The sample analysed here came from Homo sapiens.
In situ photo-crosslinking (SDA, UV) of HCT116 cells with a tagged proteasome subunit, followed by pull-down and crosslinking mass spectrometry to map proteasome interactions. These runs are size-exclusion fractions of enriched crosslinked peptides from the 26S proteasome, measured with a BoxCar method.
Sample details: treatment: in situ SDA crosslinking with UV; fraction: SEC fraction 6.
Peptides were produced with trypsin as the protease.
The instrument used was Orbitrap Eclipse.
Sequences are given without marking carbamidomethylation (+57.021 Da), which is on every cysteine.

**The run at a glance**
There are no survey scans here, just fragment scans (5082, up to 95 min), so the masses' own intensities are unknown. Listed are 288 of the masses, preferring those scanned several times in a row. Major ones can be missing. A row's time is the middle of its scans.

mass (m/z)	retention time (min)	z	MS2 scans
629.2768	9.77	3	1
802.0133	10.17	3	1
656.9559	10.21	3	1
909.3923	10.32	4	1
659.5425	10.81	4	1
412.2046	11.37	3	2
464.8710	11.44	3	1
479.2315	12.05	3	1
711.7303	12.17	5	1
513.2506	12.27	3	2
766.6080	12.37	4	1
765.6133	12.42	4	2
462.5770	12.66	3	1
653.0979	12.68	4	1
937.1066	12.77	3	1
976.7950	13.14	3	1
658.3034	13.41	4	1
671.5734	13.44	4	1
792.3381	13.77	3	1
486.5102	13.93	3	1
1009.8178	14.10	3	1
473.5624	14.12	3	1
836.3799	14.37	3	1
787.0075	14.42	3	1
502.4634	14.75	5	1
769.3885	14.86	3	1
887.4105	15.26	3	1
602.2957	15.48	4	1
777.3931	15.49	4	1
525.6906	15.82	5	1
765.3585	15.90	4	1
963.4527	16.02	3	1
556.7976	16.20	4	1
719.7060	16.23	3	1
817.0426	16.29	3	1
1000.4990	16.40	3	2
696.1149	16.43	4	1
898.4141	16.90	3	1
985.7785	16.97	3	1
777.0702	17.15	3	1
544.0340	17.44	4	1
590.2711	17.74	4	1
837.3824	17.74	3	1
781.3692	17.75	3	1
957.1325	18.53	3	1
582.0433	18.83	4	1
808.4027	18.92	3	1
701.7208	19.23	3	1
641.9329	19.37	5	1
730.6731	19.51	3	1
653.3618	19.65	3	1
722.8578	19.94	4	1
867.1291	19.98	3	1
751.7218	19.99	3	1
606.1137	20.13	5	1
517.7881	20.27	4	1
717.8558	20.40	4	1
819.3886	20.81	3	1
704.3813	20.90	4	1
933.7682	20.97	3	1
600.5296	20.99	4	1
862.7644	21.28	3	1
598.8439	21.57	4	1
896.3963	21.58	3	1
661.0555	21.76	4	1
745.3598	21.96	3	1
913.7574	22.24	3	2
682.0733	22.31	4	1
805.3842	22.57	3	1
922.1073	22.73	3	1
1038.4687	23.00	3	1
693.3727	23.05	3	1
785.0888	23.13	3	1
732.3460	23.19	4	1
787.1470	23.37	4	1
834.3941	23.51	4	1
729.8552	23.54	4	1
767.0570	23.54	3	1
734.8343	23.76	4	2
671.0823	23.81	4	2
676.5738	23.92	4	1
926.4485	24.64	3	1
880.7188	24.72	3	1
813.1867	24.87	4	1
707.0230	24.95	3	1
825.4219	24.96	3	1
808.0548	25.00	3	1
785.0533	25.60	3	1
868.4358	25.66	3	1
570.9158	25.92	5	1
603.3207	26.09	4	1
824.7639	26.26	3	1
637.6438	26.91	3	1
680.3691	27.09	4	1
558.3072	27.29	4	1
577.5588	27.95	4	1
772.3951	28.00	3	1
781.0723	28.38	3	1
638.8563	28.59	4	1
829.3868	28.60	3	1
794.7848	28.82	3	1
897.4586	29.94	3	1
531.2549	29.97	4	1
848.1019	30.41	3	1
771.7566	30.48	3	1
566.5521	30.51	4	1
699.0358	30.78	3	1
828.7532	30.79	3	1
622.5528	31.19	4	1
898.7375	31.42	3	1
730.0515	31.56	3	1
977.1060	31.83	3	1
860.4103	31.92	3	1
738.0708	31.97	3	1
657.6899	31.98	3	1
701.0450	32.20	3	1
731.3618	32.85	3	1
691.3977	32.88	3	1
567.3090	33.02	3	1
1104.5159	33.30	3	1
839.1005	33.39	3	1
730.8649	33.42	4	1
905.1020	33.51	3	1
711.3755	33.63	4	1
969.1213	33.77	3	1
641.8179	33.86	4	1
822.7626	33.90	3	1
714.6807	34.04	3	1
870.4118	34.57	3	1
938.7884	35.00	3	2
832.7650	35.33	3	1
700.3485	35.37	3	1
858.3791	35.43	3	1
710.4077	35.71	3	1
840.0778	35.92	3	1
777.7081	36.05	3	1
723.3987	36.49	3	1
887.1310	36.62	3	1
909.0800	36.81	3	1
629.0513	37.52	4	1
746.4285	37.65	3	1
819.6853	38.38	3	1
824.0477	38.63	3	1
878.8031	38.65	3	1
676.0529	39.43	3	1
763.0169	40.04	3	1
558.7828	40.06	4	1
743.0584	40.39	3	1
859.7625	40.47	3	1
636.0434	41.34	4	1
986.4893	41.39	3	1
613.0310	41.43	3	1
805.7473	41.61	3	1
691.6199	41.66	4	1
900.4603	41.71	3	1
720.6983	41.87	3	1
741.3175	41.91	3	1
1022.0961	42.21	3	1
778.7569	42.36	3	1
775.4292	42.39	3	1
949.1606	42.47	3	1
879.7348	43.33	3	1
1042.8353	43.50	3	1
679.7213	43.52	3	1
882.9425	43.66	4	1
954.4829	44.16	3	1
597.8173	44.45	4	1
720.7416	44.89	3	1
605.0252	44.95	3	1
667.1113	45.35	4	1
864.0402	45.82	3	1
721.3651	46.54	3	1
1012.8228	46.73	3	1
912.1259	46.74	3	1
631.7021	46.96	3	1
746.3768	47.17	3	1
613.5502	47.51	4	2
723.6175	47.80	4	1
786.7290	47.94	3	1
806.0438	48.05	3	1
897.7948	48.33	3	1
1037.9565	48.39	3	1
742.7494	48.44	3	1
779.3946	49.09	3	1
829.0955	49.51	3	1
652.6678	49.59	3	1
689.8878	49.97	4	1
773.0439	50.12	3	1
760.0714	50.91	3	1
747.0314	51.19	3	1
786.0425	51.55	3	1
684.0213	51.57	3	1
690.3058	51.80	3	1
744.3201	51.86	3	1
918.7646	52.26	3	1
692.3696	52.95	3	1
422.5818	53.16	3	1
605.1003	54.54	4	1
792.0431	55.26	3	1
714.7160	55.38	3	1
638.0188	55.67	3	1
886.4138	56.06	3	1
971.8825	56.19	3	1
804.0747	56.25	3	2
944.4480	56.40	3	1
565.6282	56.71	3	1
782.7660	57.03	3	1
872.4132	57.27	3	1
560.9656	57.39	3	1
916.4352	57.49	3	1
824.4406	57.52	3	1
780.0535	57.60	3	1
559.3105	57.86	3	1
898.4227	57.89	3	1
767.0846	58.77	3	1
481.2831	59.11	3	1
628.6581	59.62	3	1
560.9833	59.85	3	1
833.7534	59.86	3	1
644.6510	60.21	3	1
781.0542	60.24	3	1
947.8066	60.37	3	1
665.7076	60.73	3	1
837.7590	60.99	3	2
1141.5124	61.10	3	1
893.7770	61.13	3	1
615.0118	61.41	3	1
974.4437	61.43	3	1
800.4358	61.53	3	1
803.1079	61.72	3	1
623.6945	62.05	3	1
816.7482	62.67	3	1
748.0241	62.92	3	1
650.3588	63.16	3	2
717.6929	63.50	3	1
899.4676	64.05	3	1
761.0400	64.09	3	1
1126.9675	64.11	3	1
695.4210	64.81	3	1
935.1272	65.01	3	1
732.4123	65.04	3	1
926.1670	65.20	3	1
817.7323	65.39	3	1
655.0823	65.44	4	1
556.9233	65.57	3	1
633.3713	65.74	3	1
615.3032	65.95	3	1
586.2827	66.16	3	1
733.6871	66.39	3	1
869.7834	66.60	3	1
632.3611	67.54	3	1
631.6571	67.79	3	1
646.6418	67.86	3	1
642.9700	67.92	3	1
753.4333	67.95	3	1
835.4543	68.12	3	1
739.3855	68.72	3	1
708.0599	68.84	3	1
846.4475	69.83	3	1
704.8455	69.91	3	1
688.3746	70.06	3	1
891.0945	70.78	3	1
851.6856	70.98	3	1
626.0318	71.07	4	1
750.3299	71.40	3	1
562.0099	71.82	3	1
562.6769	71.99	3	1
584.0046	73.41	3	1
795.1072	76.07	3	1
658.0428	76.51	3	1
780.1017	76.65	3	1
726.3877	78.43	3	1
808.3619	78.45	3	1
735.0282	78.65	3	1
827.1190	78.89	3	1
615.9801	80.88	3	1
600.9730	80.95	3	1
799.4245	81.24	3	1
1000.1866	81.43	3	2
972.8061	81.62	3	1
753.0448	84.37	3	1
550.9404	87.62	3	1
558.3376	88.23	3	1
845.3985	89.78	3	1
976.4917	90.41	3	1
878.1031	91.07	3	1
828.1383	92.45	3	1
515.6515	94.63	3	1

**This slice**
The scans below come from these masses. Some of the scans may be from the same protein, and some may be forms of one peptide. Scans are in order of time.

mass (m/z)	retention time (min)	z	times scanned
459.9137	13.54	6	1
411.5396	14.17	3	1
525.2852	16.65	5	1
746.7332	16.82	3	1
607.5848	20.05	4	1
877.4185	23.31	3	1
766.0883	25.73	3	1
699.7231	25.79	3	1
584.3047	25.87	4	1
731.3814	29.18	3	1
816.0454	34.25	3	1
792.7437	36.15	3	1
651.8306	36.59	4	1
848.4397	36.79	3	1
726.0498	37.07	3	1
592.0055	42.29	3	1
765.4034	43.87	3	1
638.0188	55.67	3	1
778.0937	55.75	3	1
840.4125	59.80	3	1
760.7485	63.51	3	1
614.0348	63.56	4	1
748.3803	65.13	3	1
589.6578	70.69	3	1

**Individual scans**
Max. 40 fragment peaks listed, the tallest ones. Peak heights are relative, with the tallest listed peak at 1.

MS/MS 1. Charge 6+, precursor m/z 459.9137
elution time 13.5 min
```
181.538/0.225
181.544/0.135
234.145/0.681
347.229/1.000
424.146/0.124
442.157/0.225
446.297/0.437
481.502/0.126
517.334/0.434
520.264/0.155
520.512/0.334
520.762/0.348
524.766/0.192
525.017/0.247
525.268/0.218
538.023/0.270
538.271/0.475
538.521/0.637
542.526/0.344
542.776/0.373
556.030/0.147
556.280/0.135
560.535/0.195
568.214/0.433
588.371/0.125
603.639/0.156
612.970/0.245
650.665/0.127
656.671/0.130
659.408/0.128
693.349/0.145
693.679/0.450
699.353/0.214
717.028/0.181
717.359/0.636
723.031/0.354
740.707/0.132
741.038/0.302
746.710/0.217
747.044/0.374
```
Possible peptides:
1) QGTHITVVSHSRPVGHCLEAAAVLSK: 0.60
2) none of these: 0.40
From: Pyruvate dehydrogenase E1 component subunit beta, mitochondrial (PDHB, P11177), if the peptide is right
Peak labels: y_2 = 234.145, y_3 = 347.229, y_4 = 446.297, y_5 = 517.334, y_6 = 588.371, y_7 = 659.408, b_19³⁺ = 699.353, b_20³⁺ = 723.031, b_21³⁺ = 746.710, b_21³⁺ M+1 = 747.044

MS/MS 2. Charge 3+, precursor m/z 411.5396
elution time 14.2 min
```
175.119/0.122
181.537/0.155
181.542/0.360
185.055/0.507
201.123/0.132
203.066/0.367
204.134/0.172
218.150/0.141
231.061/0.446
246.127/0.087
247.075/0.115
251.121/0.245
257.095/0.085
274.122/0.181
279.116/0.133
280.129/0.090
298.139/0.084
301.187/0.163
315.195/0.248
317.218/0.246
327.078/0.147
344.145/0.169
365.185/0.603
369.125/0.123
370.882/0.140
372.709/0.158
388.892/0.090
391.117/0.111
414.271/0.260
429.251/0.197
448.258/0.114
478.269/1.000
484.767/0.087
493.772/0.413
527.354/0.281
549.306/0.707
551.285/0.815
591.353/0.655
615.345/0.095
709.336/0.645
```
Possible peptides:
1) MDEIDAIGGRR: 0.99
From: 26S proteasome regulatory subunit 10B (PSMC6, P62333)
Peak labels: y_1 = 175.119, b_2 = 247.075, y_6²⁺ = 315.195, y_7²⁺ = 372.709, y_8²⁺ = 429.251, y_9-H2O²⁺ = 484.767, y_9²⁺ = 493.772, y_10²⁺ = 551.285

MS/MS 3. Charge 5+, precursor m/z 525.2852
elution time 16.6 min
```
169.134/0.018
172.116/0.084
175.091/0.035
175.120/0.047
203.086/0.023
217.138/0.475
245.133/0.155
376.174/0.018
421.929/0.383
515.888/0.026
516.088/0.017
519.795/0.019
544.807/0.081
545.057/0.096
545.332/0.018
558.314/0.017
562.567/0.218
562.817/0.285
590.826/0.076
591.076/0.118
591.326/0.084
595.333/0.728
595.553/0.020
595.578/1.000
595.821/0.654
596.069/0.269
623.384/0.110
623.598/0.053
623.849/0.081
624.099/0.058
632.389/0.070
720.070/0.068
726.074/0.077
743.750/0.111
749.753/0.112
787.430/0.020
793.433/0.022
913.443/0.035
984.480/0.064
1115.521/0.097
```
Possible peptides:
1) MIMATNRPDTLDPALLRPGRLDR: 0.60
2) none of these: 0.40
From: 26S proteasome regulatory subunit 10B (PSMC6, P62333), if the peptide is right
Peak labels: y_1 = 175.120, a_2 = 217.138, b_2 = 245.133, b_3 = 376.174, y_11³⁺ = 421.929, y_11-H2O²⁺ = 623.384, y_11²⁺ = 632.389, y_19³⁺ = 726.074, y_20³⁺ = 749.753, y_21³⁺ = 793.433

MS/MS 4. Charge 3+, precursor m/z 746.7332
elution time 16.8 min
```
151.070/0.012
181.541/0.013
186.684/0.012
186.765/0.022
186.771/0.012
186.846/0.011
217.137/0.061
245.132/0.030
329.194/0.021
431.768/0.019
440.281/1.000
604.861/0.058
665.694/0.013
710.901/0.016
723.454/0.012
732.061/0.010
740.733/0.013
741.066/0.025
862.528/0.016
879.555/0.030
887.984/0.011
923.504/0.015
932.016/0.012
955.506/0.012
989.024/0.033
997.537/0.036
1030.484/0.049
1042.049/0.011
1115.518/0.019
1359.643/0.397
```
Possible peptides:
1) MIMATNRPDTLDPALLRPGR: 0.90
From: 26S proteasome regulatory subunit 10B (PSMC6, P62333)
Peak labels: a_2 = 217.137, b_2 = 245.132, y_3 = 329.194, y_8-NH3²⁺ = 431.768, y_8²⁺ = 440.281, y_11²⁺ = 604.861, y_13²⁺ = 710.901, p-H2O³⁺ = 740.733, p-NH3³⁺ = 741.066, y_8-NH3 = 862.528, y_8 = 879.555, y_16-NH3²⁺ = 887.984, y_17-NH3²⁺ = 923.504, y_17²⁺ = 932.016, b_17²⁺ = 955.506, y_18-NH3²⁺ = 989.024, y_18²⁺ = 997.537, b_9 = 1030.484, b_12 = 1359.643

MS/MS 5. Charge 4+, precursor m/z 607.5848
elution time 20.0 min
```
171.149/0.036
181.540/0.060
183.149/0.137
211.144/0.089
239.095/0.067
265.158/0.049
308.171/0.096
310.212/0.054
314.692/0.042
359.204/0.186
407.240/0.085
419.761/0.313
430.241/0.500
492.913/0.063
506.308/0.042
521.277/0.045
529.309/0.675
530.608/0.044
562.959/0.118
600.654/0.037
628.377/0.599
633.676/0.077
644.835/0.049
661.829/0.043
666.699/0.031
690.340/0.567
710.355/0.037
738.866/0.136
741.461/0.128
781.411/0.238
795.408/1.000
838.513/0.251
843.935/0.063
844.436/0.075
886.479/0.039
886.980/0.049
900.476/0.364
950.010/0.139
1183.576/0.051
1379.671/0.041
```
Possible peptides:
1) GLHVVEIREECGPLPIVVASPR: 0.99
From: Small ribosomal subunit protein uS5m (MRPS5, P82675)
Peak labels: int. PL-CO = 183.149, int. PL = 211.144, y_5²⁺ = 265.158, b_3 = 308.171, int. PIV = 310.212, y_6²⁺ = 314.692, y_3 = 359.204, b_4 = 407.240, y_8²⁺ = 419.761, y_4 = 430.241, b_13³⁺ = 492.913, b_5 = 506.308, y_5 = 529.309, b_14³⁺ = 530.608, b_15³⁺ = 562.959, b_16³⁺ = 600.654, y_6 = 628.377, b_17³⁺ = 633.676, b_11²⁺ = 661.829, b_18³⁺ = 666.699, b_12²⁺ = 690.340, b_13²⁺ = 738.866, y_7 = 741.461, b_14²⁺ = 795.408, y_8 = 838.513, b_15²⁺ = 843.935, b_15²⁺ M+1 = 844.436, b_16²⁺ = 900.476, b_17²⁺ = 950.010, b_12 = 1379.671

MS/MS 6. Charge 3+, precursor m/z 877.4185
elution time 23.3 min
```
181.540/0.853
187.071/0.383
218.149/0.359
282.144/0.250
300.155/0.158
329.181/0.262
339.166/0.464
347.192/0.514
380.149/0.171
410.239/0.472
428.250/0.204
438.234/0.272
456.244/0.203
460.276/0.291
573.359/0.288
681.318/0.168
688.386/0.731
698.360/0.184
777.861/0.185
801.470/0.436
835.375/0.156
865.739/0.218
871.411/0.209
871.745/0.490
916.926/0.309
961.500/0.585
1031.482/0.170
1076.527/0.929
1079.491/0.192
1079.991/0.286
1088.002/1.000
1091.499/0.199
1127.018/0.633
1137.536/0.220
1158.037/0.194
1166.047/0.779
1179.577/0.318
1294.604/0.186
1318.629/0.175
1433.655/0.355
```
Possible peptides:
1) EGLGVNEVHYVDNQDCIDLIEAK: 0.99
From: Unconventional myosin-VI (MYO6, Q9UM54)
Peak labels: b_2 = 187.071, y_2 = 218.149, b_3-H2O = 282.144, b_3 = 300.155, y_3-H2O = 329.181, b_4-H2O = 339.166, y_3 = 347.192, a_5 = 428.250, b_5-H2O = 438.234, b_5 = 456.244, y_4 = 460.276, y_5 = 573.359, b_7-H2O = 681.318, y_6 = 688.386, b_14²⁺ = 777.861, y_7 = 801.470, b_15²⁺ = 835.375, p-H2O³⁺ = 871.411, p-NH3³⁺ = 871.745, y_15²⁺ = 916.926, y_8 = 961.500, y_9 = 1076.527, y_18-NH3²⁺ = 1079.491, y_18-NH3²⁺ M+1 = 1079.991, y_18²⁺ = 1088.002, y_19²⁺ = 1137.536, y_20²⁺ = 1166.047, b_11-H2O = 1179.577, b_12-H2O = 1294.604, y_11 = 1318.629, y_12 = 1433.655

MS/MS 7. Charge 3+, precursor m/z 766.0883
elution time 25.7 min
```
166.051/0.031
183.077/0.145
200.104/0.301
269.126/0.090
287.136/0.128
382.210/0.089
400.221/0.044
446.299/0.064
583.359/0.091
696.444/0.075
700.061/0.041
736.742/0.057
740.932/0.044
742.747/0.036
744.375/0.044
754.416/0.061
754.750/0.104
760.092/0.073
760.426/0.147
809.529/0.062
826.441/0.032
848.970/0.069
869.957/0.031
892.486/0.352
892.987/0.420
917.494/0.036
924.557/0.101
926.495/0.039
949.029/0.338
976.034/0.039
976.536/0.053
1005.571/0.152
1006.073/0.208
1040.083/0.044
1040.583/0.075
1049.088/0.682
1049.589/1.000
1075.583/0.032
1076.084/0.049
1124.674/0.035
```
Possible peptides:
1) AQSLLSTDREASIDILHSIVK: 0.99
From: 26S proteasome non-ATPase regulatory subunit 11 (PSMD11, O00231)
Peak labels: b_2-NH3 = 183.077, b_2 = 200.104, b_3-H2O = 269.126, b_3 = 287.136, b_4-H2O = 382.210, b_4 = 400.221, y_4 = 446.299, y_5 = 583.359, y_6 = 696.444, y_13²⁺ = 740.932, b_14²⁺ = 744.375, p-H2O³⁺ = 760.092, p-H2O³⁺ M+1 = 760.426, y_7 = 809.529, y_15²⁺ = 848.970, y_16²⁺ = 892.486, y_16²⁺ M+1 = 892.987, y_8 = 924.557, y_17²⁺ = 949.029, y_18²⁺ = 1005.571, y_18²⁺ M+1 = 1006.073, y_19-H2O²⁺ = 1040.083, y_19-NH3²⁺ = 1040.583, y_19²⁺ = 1049.088, y_19²⁺ M+1 = 1049.589, b_20²⁺ = 1075.583, b_20²⁺ M+1 = 1076.084, y_10 = 1124.674

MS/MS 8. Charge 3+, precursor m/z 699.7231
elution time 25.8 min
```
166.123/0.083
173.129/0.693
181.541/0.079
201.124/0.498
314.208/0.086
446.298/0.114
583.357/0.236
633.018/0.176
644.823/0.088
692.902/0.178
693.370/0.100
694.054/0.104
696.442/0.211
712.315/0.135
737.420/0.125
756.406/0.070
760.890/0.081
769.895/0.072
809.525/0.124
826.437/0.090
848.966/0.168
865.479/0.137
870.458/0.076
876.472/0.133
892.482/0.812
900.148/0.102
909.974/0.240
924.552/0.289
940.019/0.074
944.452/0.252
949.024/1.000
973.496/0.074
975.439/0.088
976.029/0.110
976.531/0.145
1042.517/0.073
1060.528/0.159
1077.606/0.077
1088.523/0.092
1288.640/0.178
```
Against scan 7, the neutral mass is about 199.10 Da lighter. Recurring here: that scan's y_4, y_5, y_6, y_7, y_8, y_15²⁺, y_16²⁺ and y_17²⁺. Moved by the same mass, divided by the ion's charge: that scan's b_4 to 201.124 (b_2 here), b_14²⁺ to 644.823 (b_12²⁺ here), b_20²⁺ to 976.029 (b_18²⁺ here).
Possible peptides:
1) SLLSTDREASIDILHSIVK: 0.99
From: 26S proteasome non-ATPase regulatory subunit 11 (PSMD11, O00231)
Peak labels: a_2 = 173.129, b_2 = 201.124, b_3 = 314.208, y_4 = 446.298, y_5 = 583.357, y_17³⁺ = 633.018, b_12²⁺ = 644.823, p-NH3³⁺ = 694.054, y_6 = 696.442, y_7 = 809.525, b_15²⁺ = 826.437, y_15²⁺ = 848.966, y_16²⁺ = 892.482, y_8 = 924.552, y_17-H2O²⁺ = 940.019, y_17²⁺ = 949.024, b_9 = 973.496, b_18²⁺ = 976.029, b_18²⁺ M+1 = 976.531, b_10-H2O = 1042.517, b_10 = 1060.528, b_12 = 1288.640

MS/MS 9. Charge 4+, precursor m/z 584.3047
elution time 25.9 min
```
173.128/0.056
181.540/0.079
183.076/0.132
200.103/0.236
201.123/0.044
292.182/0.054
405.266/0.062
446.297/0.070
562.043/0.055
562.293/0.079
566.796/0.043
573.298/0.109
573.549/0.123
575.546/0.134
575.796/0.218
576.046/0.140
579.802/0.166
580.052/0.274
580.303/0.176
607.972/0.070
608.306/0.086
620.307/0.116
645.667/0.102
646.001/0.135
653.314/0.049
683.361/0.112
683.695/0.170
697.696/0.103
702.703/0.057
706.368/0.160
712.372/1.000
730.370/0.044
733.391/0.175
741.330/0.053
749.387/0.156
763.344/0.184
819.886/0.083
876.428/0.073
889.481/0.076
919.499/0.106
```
Possible peptides:
1) AQSLLSTDREASIDILHSIVK with a calcium ion in place of two protons (+37.947 Da) (unlocalised): 0.40
2) none of these: 0.60
From: 26S proteasome non-ATPase regulatory subunit 11 (PSMD11, O00231), if the peptide is right
Peak labels: int. SL-CO = 173.128, b_2-NH3 = 183.076, b_2 = 200.103, int. SL = 201.123, y_5²⁺ = 292.182, y_7²⁺ = 405.266, y_4 = 446.297, y_10-NH3²⁺ = 573.298, p-H2O⁴⁺ = 579.802, p-NH3⁴⁺ = 580.052, p-NH3⁴⁺ M+1 = 580.303, y_16³⁺ = 607.972, y_16³⁺ M+1 = 608.306, y_17³⁺ = 645.667, y_17³⁺ M+1 = 646.001, y_18³⁺ = 683.361, y_18³⁺ M+1 = 683.695, y_19³⁺ = 712.372, b_14²⁺ = 763.344, b_15²⁺ = 819.886, b_16²⁺ = 876.428

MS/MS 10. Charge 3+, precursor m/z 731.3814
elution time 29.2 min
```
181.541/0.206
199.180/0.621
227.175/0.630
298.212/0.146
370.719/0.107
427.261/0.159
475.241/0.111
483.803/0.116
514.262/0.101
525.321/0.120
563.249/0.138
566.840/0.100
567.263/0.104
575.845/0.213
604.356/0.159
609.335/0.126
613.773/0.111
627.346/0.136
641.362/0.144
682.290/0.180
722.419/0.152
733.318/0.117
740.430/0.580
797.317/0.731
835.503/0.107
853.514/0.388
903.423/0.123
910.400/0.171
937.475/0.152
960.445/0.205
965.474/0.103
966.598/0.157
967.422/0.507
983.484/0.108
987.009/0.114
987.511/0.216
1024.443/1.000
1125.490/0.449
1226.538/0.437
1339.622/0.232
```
Possible peptides:
1) ILATGANVILTTGGIDDM[+15.9949]CLK: 0.99
From: T-complex protein 1 subunit alpha (TCP1, P17987)
Peak labels: a_2 = 199.180, b_2 = 227.175, b_3 = 298.212, y_10²⁺ = 563.249, y_4 = 567.263, y_11²⁺ = 613.773, b_7 = 641.362, y_5 = 682.290, b_8-H2O = 722.419, y_6-CH4SO = 733.318, b_8 = 740.430, y_6 = 797.317, b_9-H2O = 835.503, b_9 = 853.514, y_8-CH4SO = 903.423, y_7 = 910.400, y_9-CH4SO = 960.445, b_10 = 966.598, y_8 = 967.422, y_19²⁺ = 983.484, y_9 = 1024.443, y_10 = 1125.490, y_11 = 1226.538, y_12 = 1339.622

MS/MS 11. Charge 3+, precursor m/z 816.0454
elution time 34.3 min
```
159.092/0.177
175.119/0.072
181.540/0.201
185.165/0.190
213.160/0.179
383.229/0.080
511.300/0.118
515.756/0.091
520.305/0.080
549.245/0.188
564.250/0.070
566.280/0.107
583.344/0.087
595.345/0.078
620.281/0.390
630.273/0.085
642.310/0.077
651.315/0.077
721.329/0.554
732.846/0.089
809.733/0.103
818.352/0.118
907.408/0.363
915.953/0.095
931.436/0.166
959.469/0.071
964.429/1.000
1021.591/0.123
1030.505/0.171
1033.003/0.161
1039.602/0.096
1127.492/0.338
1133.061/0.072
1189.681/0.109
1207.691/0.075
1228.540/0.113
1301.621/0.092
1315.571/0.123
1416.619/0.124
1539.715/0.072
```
Possible peptides:
1) LVTSPCCIVTSTYGWTANMER: 0.99
From: Heat shock protein HSP 90-alpha (HSP90AA1, P07900)
Peak labels: immonium W = 159.092, y_1 = 175.119, a_2 = 185.165, b_2 = 213.160, b_4-H2O = 383.229, y_4 = 549.245, y_9²⁺ = 564.250, y_5 = 620.281, int. PCCIV = 630.273, y_6 = 721.329, b_7 = 818.352, y_7 = 907.408, b_8 = 931.436, y_8 = 964.429, b_9 = 1030.505, y_9 = 1127.492, y_10 = 1228.540, b_12-H2O = 1301.621, y_11 = 1315.571, y_12 = 1416.619, b_14 = 1539.715

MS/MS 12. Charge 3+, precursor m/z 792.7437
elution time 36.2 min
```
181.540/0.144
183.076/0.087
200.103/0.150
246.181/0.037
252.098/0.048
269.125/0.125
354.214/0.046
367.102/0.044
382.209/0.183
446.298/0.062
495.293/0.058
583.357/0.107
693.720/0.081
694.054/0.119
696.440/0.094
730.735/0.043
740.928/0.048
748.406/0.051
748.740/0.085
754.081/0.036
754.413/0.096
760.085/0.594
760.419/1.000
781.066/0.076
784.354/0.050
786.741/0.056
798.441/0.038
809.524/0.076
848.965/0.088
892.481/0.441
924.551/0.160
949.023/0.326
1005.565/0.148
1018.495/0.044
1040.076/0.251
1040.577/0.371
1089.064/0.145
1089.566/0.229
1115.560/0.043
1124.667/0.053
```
Relative to scan 7, this peptide measures about 79.97 Da heavier. Shared peaks include scan 7's y_7, y_8, y_10, y_13²⁺, y_15²⁺, y_16²⁺, y_17²⁺ and y_18²⁺. Shifted by that mass, divided by the ion's charge: that scan's b_3 to 367.102, b_14²⁺ to 784.354, b_20²⁺ to 1115.560, y_19²⁺ to 1089.064.
Possible peptides:
1) AQS[+79.9663]LLSTDREASIDILHSIVK: 0.99
From: 26S proteasome non-ATPase regulatory subunit 11 (PSMD11, O00231)
Peak labels: b_2-NH3 = 183.076, b_2 = 200.103, y_2 = 246.181, b_3-H3PO4 = 269.125, b_3 = 367.102, b_4-H3PO4 = 382.209, y_4 = 446.298, b_5-H3PO4 = 495.293, y_5 = 583.357, y_6 = 696.440, y_13²⁺ = 740.928, p-H3PO4³⁺ = 760.085, p-H3PO4³⁺ M+1 = 760.419, b_14²⁺ = 784.354, p-H2O³⁺ = 786.741, y_14²⁺ = 798.441, y_7 = 809.524, y_15²⁺ = 848.965, y_16²⁺ = 892.481, y_8 = 924.551, y_17²⁺ = 949.023, y_18²⁺ = 1005.565, y_19-H3PO4²⁺ = 1040.076, y_19-H3PO4²⁺ M+1 = 1040.577, y_19²⁺ = 1089.064, y_19²⁺ M+1 = 1089.566, b_20²⁺ = 1115.560, y_10 = 1124.667

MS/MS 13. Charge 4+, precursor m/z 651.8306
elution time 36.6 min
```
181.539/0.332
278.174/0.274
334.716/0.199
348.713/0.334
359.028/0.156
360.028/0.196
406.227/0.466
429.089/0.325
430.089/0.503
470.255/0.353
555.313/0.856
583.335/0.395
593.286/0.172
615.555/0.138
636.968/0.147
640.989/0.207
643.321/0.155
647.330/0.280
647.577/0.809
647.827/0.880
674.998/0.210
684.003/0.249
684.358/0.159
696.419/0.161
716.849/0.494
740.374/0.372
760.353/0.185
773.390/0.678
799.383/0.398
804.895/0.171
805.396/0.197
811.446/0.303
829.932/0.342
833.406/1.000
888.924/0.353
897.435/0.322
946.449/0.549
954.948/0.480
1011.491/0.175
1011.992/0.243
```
Possible peptides:
1) KFHGILDQGEGVLIIFDEPPVDK and a calcium ion in place of two protons (+37.947 Da), position not fixed by the fragments: 0.90
From: 26S proteasome non-ATPase regulatory subunit 11 (PSMD11, O00231)
Peak labels: b_6²⁺ = 348.713, b_7²⁺ = 406.227, b_4 = 470.255, y_5 = 555.313, b_5 = 583.335, b_17³⁺ = 640.989, p-H2O⁴⁺ = 647.330, p-NH3⁴⁺ = 647.577, p-NH3⁴⁺ M+1 = 647.827, b_18³⁺ = 684.003, y_6 = 684.358, b_6 = 696.419, b_13²⁺ = 716.849, b_14²⁺ = 773.390, y_7 = 799.383, y_14²⁺ = 804.895, y_14²⁺ M+1 = 805.396, b_7 = 811.446, b_15²⁺ = 829.932, y_15²⁺ = 833.406, y_16-NH3²⁺ = 888.924, y_16²⁺ = 897.435, y_8 = 946.449, y_17²⁺ = 954.948, y_18²⁺ = 1011.491, y_18²⁺ M+1 = 1011.992

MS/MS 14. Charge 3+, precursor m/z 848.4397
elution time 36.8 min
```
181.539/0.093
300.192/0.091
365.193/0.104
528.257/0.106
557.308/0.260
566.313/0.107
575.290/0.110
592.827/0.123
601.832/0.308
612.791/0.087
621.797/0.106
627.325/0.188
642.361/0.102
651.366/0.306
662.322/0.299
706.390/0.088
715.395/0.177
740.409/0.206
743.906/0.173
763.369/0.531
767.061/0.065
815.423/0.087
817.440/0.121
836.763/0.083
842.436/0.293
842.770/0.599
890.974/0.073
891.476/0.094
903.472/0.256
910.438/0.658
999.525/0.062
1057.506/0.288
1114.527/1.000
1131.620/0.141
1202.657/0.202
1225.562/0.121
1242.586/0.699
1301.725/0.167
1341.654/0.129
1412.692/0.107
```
Possible peptides: none found

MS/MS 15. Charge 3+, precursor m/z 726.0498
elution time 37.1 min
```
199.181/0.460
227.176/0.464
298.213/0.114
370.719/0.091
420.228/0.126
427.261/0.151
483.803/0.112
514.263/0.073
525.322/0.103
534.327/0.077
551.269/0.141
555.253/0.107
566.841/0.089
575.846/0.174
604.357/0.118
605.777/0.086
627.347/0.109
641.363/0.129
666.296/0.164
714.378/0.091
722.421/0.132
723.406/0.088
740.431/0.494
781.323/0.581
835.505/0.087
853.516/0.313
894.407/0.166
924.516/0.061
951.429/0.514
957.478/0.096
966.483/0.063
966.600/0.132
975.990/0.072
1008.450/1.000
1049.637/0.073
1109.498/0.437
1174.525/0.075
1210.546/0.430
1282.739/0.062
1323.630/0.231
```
Against scan 10, this peptide measures about 15.99 Da lighter. Recurring here: that scan's b_2, b_3, b_7, b_8, b_9 and b_10. Shifted by that mass: that scan's y_4 to 551.269, y_5 to 666.296, y_6 to 781.323, y_7 to 894.407, y_8 to 951.429.
Possible peptides:
1) ILATGANVILTTGGIDDMCLK: 0.99
From: T-complex protein 1 subunit alpha (TCP1, P17987)
Peak labels: a_2 = 199.181, b_2 = 227.176, b_3 = 298.213, y_3 = 420.228, y_4 = 551.269, y_10²⁺ = 555.253, y_11²⁺ = 605.777, b_7 = 641.363, y_5 = 666.296, b_8-H2O = 722.421, b_8-NH3 = 723.406, b_8 = 740.431, y_6 = 781.323, b_9-H2O = 835.505, b_9 = 853.516, y_7 = 894.407, y_8 = 951.429, y_19-H2O²⁺ = 966.483, b_10 = 966.600, y_9 = 1008.450, b_11-H2O = 1049.637, y_10 = 1109.498, y_11 = 1210.546, b_14 = 1282.739, y_12 = 1323.630

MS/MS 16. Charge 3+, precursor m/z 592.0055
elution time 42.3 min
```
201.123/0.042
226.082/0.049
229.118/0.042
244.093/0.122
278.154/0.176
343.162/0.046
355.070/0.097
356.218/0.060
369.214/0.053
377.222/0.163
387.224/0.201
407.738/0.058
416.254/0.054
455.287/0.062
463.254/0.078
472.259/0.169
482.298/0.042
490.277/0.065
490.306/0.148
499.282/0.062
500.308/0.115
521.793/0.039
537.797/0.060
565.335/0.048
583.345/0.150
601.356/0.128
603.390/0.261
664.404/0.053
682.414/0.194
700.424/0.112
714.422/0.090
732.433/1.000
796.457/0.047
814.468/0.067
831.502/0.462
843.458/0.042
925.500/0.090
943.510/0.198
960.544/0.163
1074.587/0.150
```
Possible peptides:
1) KTILFIDEIHRFNK: 0.60
2) none of these: 0.40
From: ATPase WRNIP1 (WRNIP1, Q96S55), if the peptide is right
Peak labels: y_6²⁺ = 407.738, b_7²⁺ = 416.254, y_7-H2O²⁺ = 463.254, y_7²⁺ = 472.259, b_5 = 603.390, y_6 = 814.468, b_7 = 831.502, y_7-H2O = 925.500, y_7 = 943.510, b_8 = 960.544

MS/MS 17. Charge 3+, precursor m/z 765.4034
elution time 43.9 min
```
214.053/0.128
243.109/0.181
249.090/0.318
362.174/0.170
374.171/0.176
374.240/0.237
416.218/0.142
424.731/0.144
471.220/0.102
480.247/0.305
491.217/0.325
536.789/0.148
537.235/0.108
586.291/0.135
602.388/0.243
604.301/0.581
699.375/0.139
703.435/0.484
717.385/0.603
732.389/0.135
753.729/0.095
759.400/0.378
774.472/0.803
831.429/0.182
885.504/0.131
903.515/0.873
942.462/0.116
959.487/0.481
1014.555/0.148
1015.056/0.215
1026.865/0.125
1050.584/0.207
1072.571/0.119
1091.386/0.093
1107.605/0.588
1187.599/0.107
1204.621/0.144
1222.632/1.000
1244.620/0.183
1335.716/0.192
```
Possible peptides: no confident match

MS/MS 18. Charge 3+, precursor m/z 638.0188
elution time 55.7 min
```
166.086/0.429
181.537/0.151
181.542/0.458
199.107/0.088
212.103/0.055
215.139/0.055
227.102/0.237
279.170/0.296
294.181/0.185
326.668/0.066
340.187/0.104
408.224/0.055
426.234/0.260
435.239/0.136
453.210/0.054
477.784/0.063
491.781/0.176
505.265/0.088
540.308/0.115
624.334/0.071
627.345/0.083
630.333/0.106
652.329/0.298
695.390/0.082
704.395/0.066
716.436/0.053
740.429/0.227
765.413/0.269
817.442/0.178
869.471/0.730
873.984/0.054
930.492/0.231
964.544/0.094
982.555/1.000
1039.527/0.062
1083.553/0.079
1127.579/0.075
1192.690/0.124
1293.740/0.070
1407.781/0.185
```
Possible peptides:
1) ELREVIELPLTNPELF: 0.99
From: 26S proteasome regulatory subunit 10B (PSMC6, P62333)
Peak labels: y_1 = 166.086, int. PE-CO = 199.107, int. NP = 212.103, a_2 = 215.139, int. PE = 227.102, y_2 = 279.170, int. ELP = 340.187, b_7-H2O²⁺ = 426.234, b_7²⁺ = 435.239, b_8²⁺ = 491.781, y_4 = 505.265, b_9²⁺ = 540.308, b_5 = 627.345, int. PLTNPE = 652.329, b_12-H2O²⁺ = 695.390, b_12²⁺ = 704.395, b_6 = 740.429, b_14²⁺ = 817.442, b_7 = 869.471, b_15²⁺ = 873.984, y_8 = 930.492, b_8-H2O = 964.544, b_8 = 982.555, b_10 = 1192.690, b_11 = 1293.740, b_12 = 1407.781

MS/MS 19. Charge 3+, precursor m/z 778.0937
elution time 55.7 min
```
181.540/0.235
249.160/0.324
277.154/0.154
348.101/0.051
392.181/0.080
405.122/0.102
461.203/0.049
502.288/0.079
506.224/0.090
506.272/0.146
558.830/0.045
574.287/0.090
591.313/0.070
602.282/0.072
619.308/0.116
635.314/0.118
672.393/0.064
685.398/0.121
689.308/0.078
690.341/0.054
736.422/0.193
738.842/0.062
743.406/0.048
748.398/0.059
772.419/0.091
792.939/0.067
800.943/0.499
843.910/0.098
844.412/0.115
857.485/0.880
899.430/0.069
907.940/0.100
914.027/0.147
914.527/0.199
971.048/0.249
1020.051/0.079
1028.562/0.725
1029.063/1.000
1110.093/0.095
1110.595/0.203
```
Possible peptides:
1) LYDNLLEQNLIRVIEPFSR: 0.99
From: 26S proteasome non-ATPase regulatory subunit 11 (PSMD11, O00231)
Peak labels: a_2 = 249.160, b_2 = 277.154, b_3 = 392.181, int. EPFS = 461.203, y_8²⁺ = 502.288, b_4 = 506.224, y_4 = 506.272, y_9²⁺ = 558.830, a_5 = 591.313, b_5-NH3 = 602.282, b_5 = 619.308, y_5 = 635.314, y_11²⁺ = 672.393, y_12²⁺ = 736.422, b_12²⁺ = 743.406, y_6 = 748.398, p-NH3³⁺ = 772.419, b_13²⁺ = 792.939, y_13²⁺ = 800.943, b_7-NH3 = 844.412, y_14²⁺ = 857.485, y_15²⁺ = 914.027, y_15²⁺ M+1 = 914.527, y_16²⁺ = 971.048, y_17-NH3²⁺ = 1020.051, y_17²⁺ = 1028.562, y_17²⁺ M+1 = 1029.063, y_18²⁺ = 1110.093, y_18²⁺ M+1 = 1110.595

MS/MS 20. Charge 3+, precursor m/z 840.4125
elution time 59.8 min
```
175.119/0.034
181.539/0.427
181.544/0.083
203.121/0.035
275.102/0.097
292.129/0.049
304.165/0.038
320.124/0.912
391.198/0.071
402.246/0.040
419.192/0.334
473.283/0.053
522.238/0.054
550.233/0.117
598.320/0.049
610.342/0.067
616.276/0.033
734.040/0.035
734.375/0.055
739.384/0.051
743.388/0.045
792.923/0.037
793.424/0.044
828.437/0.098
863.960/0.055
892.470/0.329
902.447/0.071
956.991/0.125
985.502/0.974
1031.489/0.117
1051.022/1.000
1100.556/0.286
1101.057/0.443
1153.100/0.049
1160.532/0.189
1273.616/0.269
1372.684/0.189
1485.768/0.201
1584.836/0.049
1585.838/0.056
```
Possible peptides:
1) DGFVMGEGAAVLVLEEYEHAVQR: 0.99
From: 3-oxoacyl-[acyl-carrier-protein] synthase, mitochondrial (OXSM, Q9NWU1)
Peak labels: y_1 = 175.119, a_3 = 292.129, int. GFV = 304.165, b_3 = 320.124, a_4 = 391.198, y_3 = 402.246, b_4 = 419.192, y_4 = 473.283, a_5 = 522.238, b_5 = 550.233, y_5 = 610.342, y_20³⁺ = 734.040, y_20³⁺ M+1 = 734.375, y_6 = 739.384, y_12²⁺ = 743.388, y_13²⁺ = 792.923, y_13²⁺ M+1 = 793.424, y_14²⁺ = 828.437, y_15²⁺ = 863.960, y_16²⁺ = 892.470, y_7 = 902.447, y_17²⁺ = 956.991, y_18²⁺ = 985.502, y_8 = 1031.489, y_19²⁺ = 1051.022, y_20²⁺ = 1100.556, y_20²⁺ M+1 = 1101.057, y_9 = 1160.532, y_10 = 1273.616, y_11 = 1372.684, y_12 = 1485.768, y_13 = 1584.836, y_13 M+1 = 1585.838

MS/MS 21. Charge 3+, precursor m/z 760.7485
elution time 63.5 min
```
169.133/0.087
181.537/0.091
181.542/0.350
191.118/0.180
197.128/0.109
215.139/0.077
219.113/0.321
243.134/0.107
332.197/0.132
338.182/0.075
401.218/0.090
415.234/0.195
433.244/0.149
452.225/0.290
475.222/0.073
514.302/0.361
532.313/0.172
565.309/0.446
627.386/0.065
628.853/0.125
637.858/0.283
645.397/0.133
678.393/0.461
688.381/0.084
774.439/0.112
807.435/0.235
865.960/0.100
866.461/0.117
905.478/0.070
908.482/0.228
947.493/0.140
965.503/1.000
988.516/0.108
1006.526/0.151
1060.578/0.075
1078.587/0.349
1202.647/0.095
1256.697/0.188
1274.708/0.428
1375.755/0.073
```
Possible peptides:
1) AFITVLEMTPVLGTEIINYR: 0.99
From: Gephyrin (GPHN, Q9NQX3)
Peak labels: int. PV-CO = 169.133, a_2 = 191.118, int. PV = 197.128, int. IT = 215.139, b_2 = 219.113, int. LE = 243.134, b_3 = 332.197, y_2 = 338.182, b_4-H2O = 415.234, b_4 = 433.244, y_3 = 452.225, int. LEMT = 475.222, b_5-H2O = 514.302, b_5 = 532.313, y_4 = 565.309, b_6-H2O = 627.386, y_11-H2O²⁺ = 628.853, y_11²⁺ = 637.858, b_6 = 645.397, y_5 = 678.393, y_12²⁺ = 688.381, b_7 = 774.439, y_6 = 807.435, y_15-H2O²⁺ = 865.960, y_15-H2O²⁺ M+1 = 866.461, b_8 = 905.478, y_7 = 908.482, y_8-H2O = 947.493, y_8 = 965.503, b_9-H2O = 988.516, b_9 = 1006.526, y_9-H2O = 1060.578, y_9 = 1078.587, b_11 = 1202.647, y_11-H2O = 1256.697, y_11 = 1274.708, y_12 = 1375.755

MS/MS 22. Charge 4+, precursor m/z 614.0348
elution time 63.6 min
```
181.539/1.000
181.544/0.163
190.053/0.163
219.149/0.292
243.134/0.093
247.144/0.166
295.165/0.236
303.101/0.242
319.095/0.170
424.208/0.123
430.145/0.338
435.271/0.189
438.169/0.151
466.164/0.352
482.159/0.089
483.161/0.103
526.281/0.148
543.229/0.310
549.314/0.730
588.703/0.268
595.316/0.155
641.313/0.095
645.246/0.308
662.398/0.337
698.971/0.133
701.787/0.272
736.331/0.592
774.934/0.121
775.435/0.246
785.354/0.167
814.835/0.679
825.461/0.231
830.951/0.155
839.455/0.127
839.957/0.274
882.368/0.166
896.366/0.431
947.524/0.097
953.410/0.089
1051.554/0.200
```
Possible peptides:
1) VFIMDNCEELIPEYLNFIR, carrying a calcium ion in place of two protons (+37.947 Da) at an undetermined site: 0.40
2) none of these: 0.60
From: Heat shock protein HSP 90-alpha (HSP90AA1, P07900), if the peptide is right
Peak labels: a_2 = 219.149, b_2 = 247.144, y_3 = 435.271, y_8²⁺ = 526.281, y_4 = 549.314, y_5 = 662.398, y_6 = 825.461, y_8 = 1051.554

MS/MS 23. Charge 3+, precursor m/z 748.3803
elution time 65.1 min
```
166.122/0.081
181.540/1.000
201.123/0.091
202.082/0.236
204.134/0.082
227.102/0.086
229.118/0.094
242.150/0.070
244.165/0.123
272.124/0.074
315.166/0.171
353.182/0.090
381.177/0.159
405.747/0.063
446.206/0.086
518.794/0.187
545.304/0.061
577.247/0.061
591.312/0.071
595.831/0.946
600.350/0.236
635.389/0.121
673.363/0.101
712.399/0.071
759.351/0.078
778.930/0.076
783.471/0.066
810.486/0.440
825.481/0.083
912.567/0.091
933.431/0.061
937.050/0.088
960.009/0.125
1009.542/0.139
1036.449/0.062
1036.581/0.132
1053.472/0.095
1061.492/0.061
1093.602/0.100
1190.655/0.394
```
Possible peptides:
1) SNLMMSLFEPGPEPLPWLGK: 0.99
From: Integrator complex subunit 14 (INTS14, Q96SY0)
Peak labels: int. SL = 201.123, b_2 = 202.082, y_2 = 204.134, int. EP = 227.102, b_3 = 315.166, int. EPGP = 381.177, y_7²⁺ = 405.747, b_4 = 446.206, y_9²⁺ = 518.794, b_5 = 577.247, int. PGPEPL = 591.312, y_11²⁺ = 595.831, y_5 = 600.350, b_7-H2O = 759.351, y_7 = 810.486, b_9-NH3 = 1036.449, y_9 = 1036.581, b_9 = 1053.472, y_10 = 1093.602, y_11 = 1190.655

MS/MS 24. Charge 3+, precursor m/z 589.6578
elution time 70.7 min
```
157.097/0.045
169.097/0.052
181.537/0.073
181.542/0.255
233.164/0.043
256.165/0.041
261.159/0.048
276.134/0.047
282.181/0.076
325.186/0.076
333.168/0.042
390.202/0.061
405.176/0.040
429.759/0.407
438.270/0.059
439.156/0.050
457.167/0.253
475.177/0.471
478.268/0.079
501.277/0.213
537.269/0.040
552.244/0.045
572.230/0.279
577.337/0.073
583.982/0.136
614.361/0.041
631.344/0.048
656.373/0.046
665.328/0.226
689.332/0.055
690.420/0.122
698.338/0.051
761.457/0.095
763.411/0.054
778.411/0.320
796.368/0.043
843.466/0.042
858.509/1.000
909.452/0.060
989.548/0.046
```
Possible peptides:
1) IFEFQLMPALVSMLK: 0.99
From: Programmed cell death protein 2-like (PDCD2L, Q9BRP1)
Peak labels: int. PA = 169.097, a_2 = 233.164, b_2 = 261.159, int. FQ = 276.134, int. PAL = 282.181, b_3 = 390.202, int. EFQ = 405.176, y_8²⁺ = 429.759, y_4 = 478.268, b_4 = 537.269, int. FEFQ = 552.244, y_5 = 577.337, p-NH3³⁺ = 583.982, b_5 = 665.328, y_6 = 690.420, y_7 = 761.457, b_6 = 778.411, y_8 = 858.509, b_7 = 909.452, y_9 = 989.548

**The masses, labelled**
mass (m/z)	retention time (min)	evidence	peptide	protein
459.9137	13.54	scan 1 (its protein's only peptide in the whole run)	QGTHITVVSHSRPVGHCLEAAAVLSK (uncertain)	PDHB, if the peptide is right (rests on one peptide)
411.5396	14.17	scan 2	MDEIDAIGGRR	PSMC6
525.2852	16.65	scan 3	MIMATNRPDTLDPALLRPGRLDR (uncertain)	PSMC6, if the peptide is right
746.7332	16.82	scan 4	MIMATNRPDTLDPALLRPGR	PSMC6
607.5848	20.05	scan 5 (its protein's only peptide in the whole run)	GLHVVEIREECGPLPIVVASPR	MRPS5 (rests on one peptide)
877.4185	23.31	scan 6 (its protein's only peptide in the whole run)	EGLGVNEVHYVDNQDCIDLIEAK	MYO6 (rests on one peptide)
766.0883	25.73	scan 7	AQSLLSTDREASIDILHSIVK	PSMD11
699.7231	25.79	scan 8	SLLSTDREASIDILHSIVK	PSMD11
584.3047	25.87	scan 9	AQSLLSTDREASIDILHSIVK with a calcium ion in place of two protons (+37.947 Da); the site is not settled (only a guess)	PSMD11, if the peptide is right
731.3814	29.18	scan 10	ILATGANVILTTGGIDDM[+15.9949]CLK	TCP1
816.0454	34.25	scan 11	LVTSPCCIVTSTYGWTANMER	HSP90AA1
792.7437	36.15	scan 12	AQS[+79.9663]LLSTDREASIDILHSIVK	PSMD11
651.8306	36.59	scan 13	KFHGILDQGEGVLIIFDEPPVDK with a calcium ion in place of two protons (+37.947 Da) (unlocalised)	PSMD11
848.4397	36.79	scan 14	unassigned	-
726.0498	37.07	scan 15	ILATGANVILTTGGIDDMCLK	TCP1
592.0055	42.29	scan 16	KTILFIDEIHRFNK (uncertain)	WRNIP1, if the peptide is right
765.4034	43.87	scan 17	unassigned	-
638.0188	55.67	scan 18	ELREVIELPLTNPELF	PSMC6
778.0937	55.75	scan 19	LYDNLLEQNLIRVIEPFSR	PSMD11
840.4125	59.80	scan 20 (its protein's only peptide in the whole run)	DGFVMGEGAAVLVLEEYEHAVQR	OXSM (rests on one peptide)
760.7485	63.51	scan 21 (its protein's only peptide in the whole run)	AFITVLEMTPVLGTEIINYR	GPHN (rests on one peptide)
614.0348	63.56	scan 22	VFIMDNCEELIPEYLNFIR and a calcium ion in place of two protons (+37.947 Da), position not fixed by the fragments (only a guess)	HSP90AA1, if the peptide is right
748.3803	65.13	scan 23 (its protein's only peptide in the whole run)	SNLMMSLFEPGPEPLPWLGK	INTS14 (rests on one peptide)
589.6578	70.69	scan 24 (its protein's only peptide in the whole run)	IFEFQLMPALVSMLK	PDCD2L (rests on one peptide)

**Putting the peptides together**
- Scans 2, 4 and 18: 3 peptides of 26S proteasome regulatory subunit 10B (PSMC6, P62333). These scans cover residues 144-159, 232-242 and 275-294 of its 389 residues. Scan 3 may belong here too.
- Scans 7, 8, 12, 13 and 19: 4 peptides of 26S proteasome non-ATPase regulatory subunit 11 (PSMD11, O00231). These scans cover residues 12-32, 326-344 and 373-395 of its 422 residues. Scan 9 may belong here too.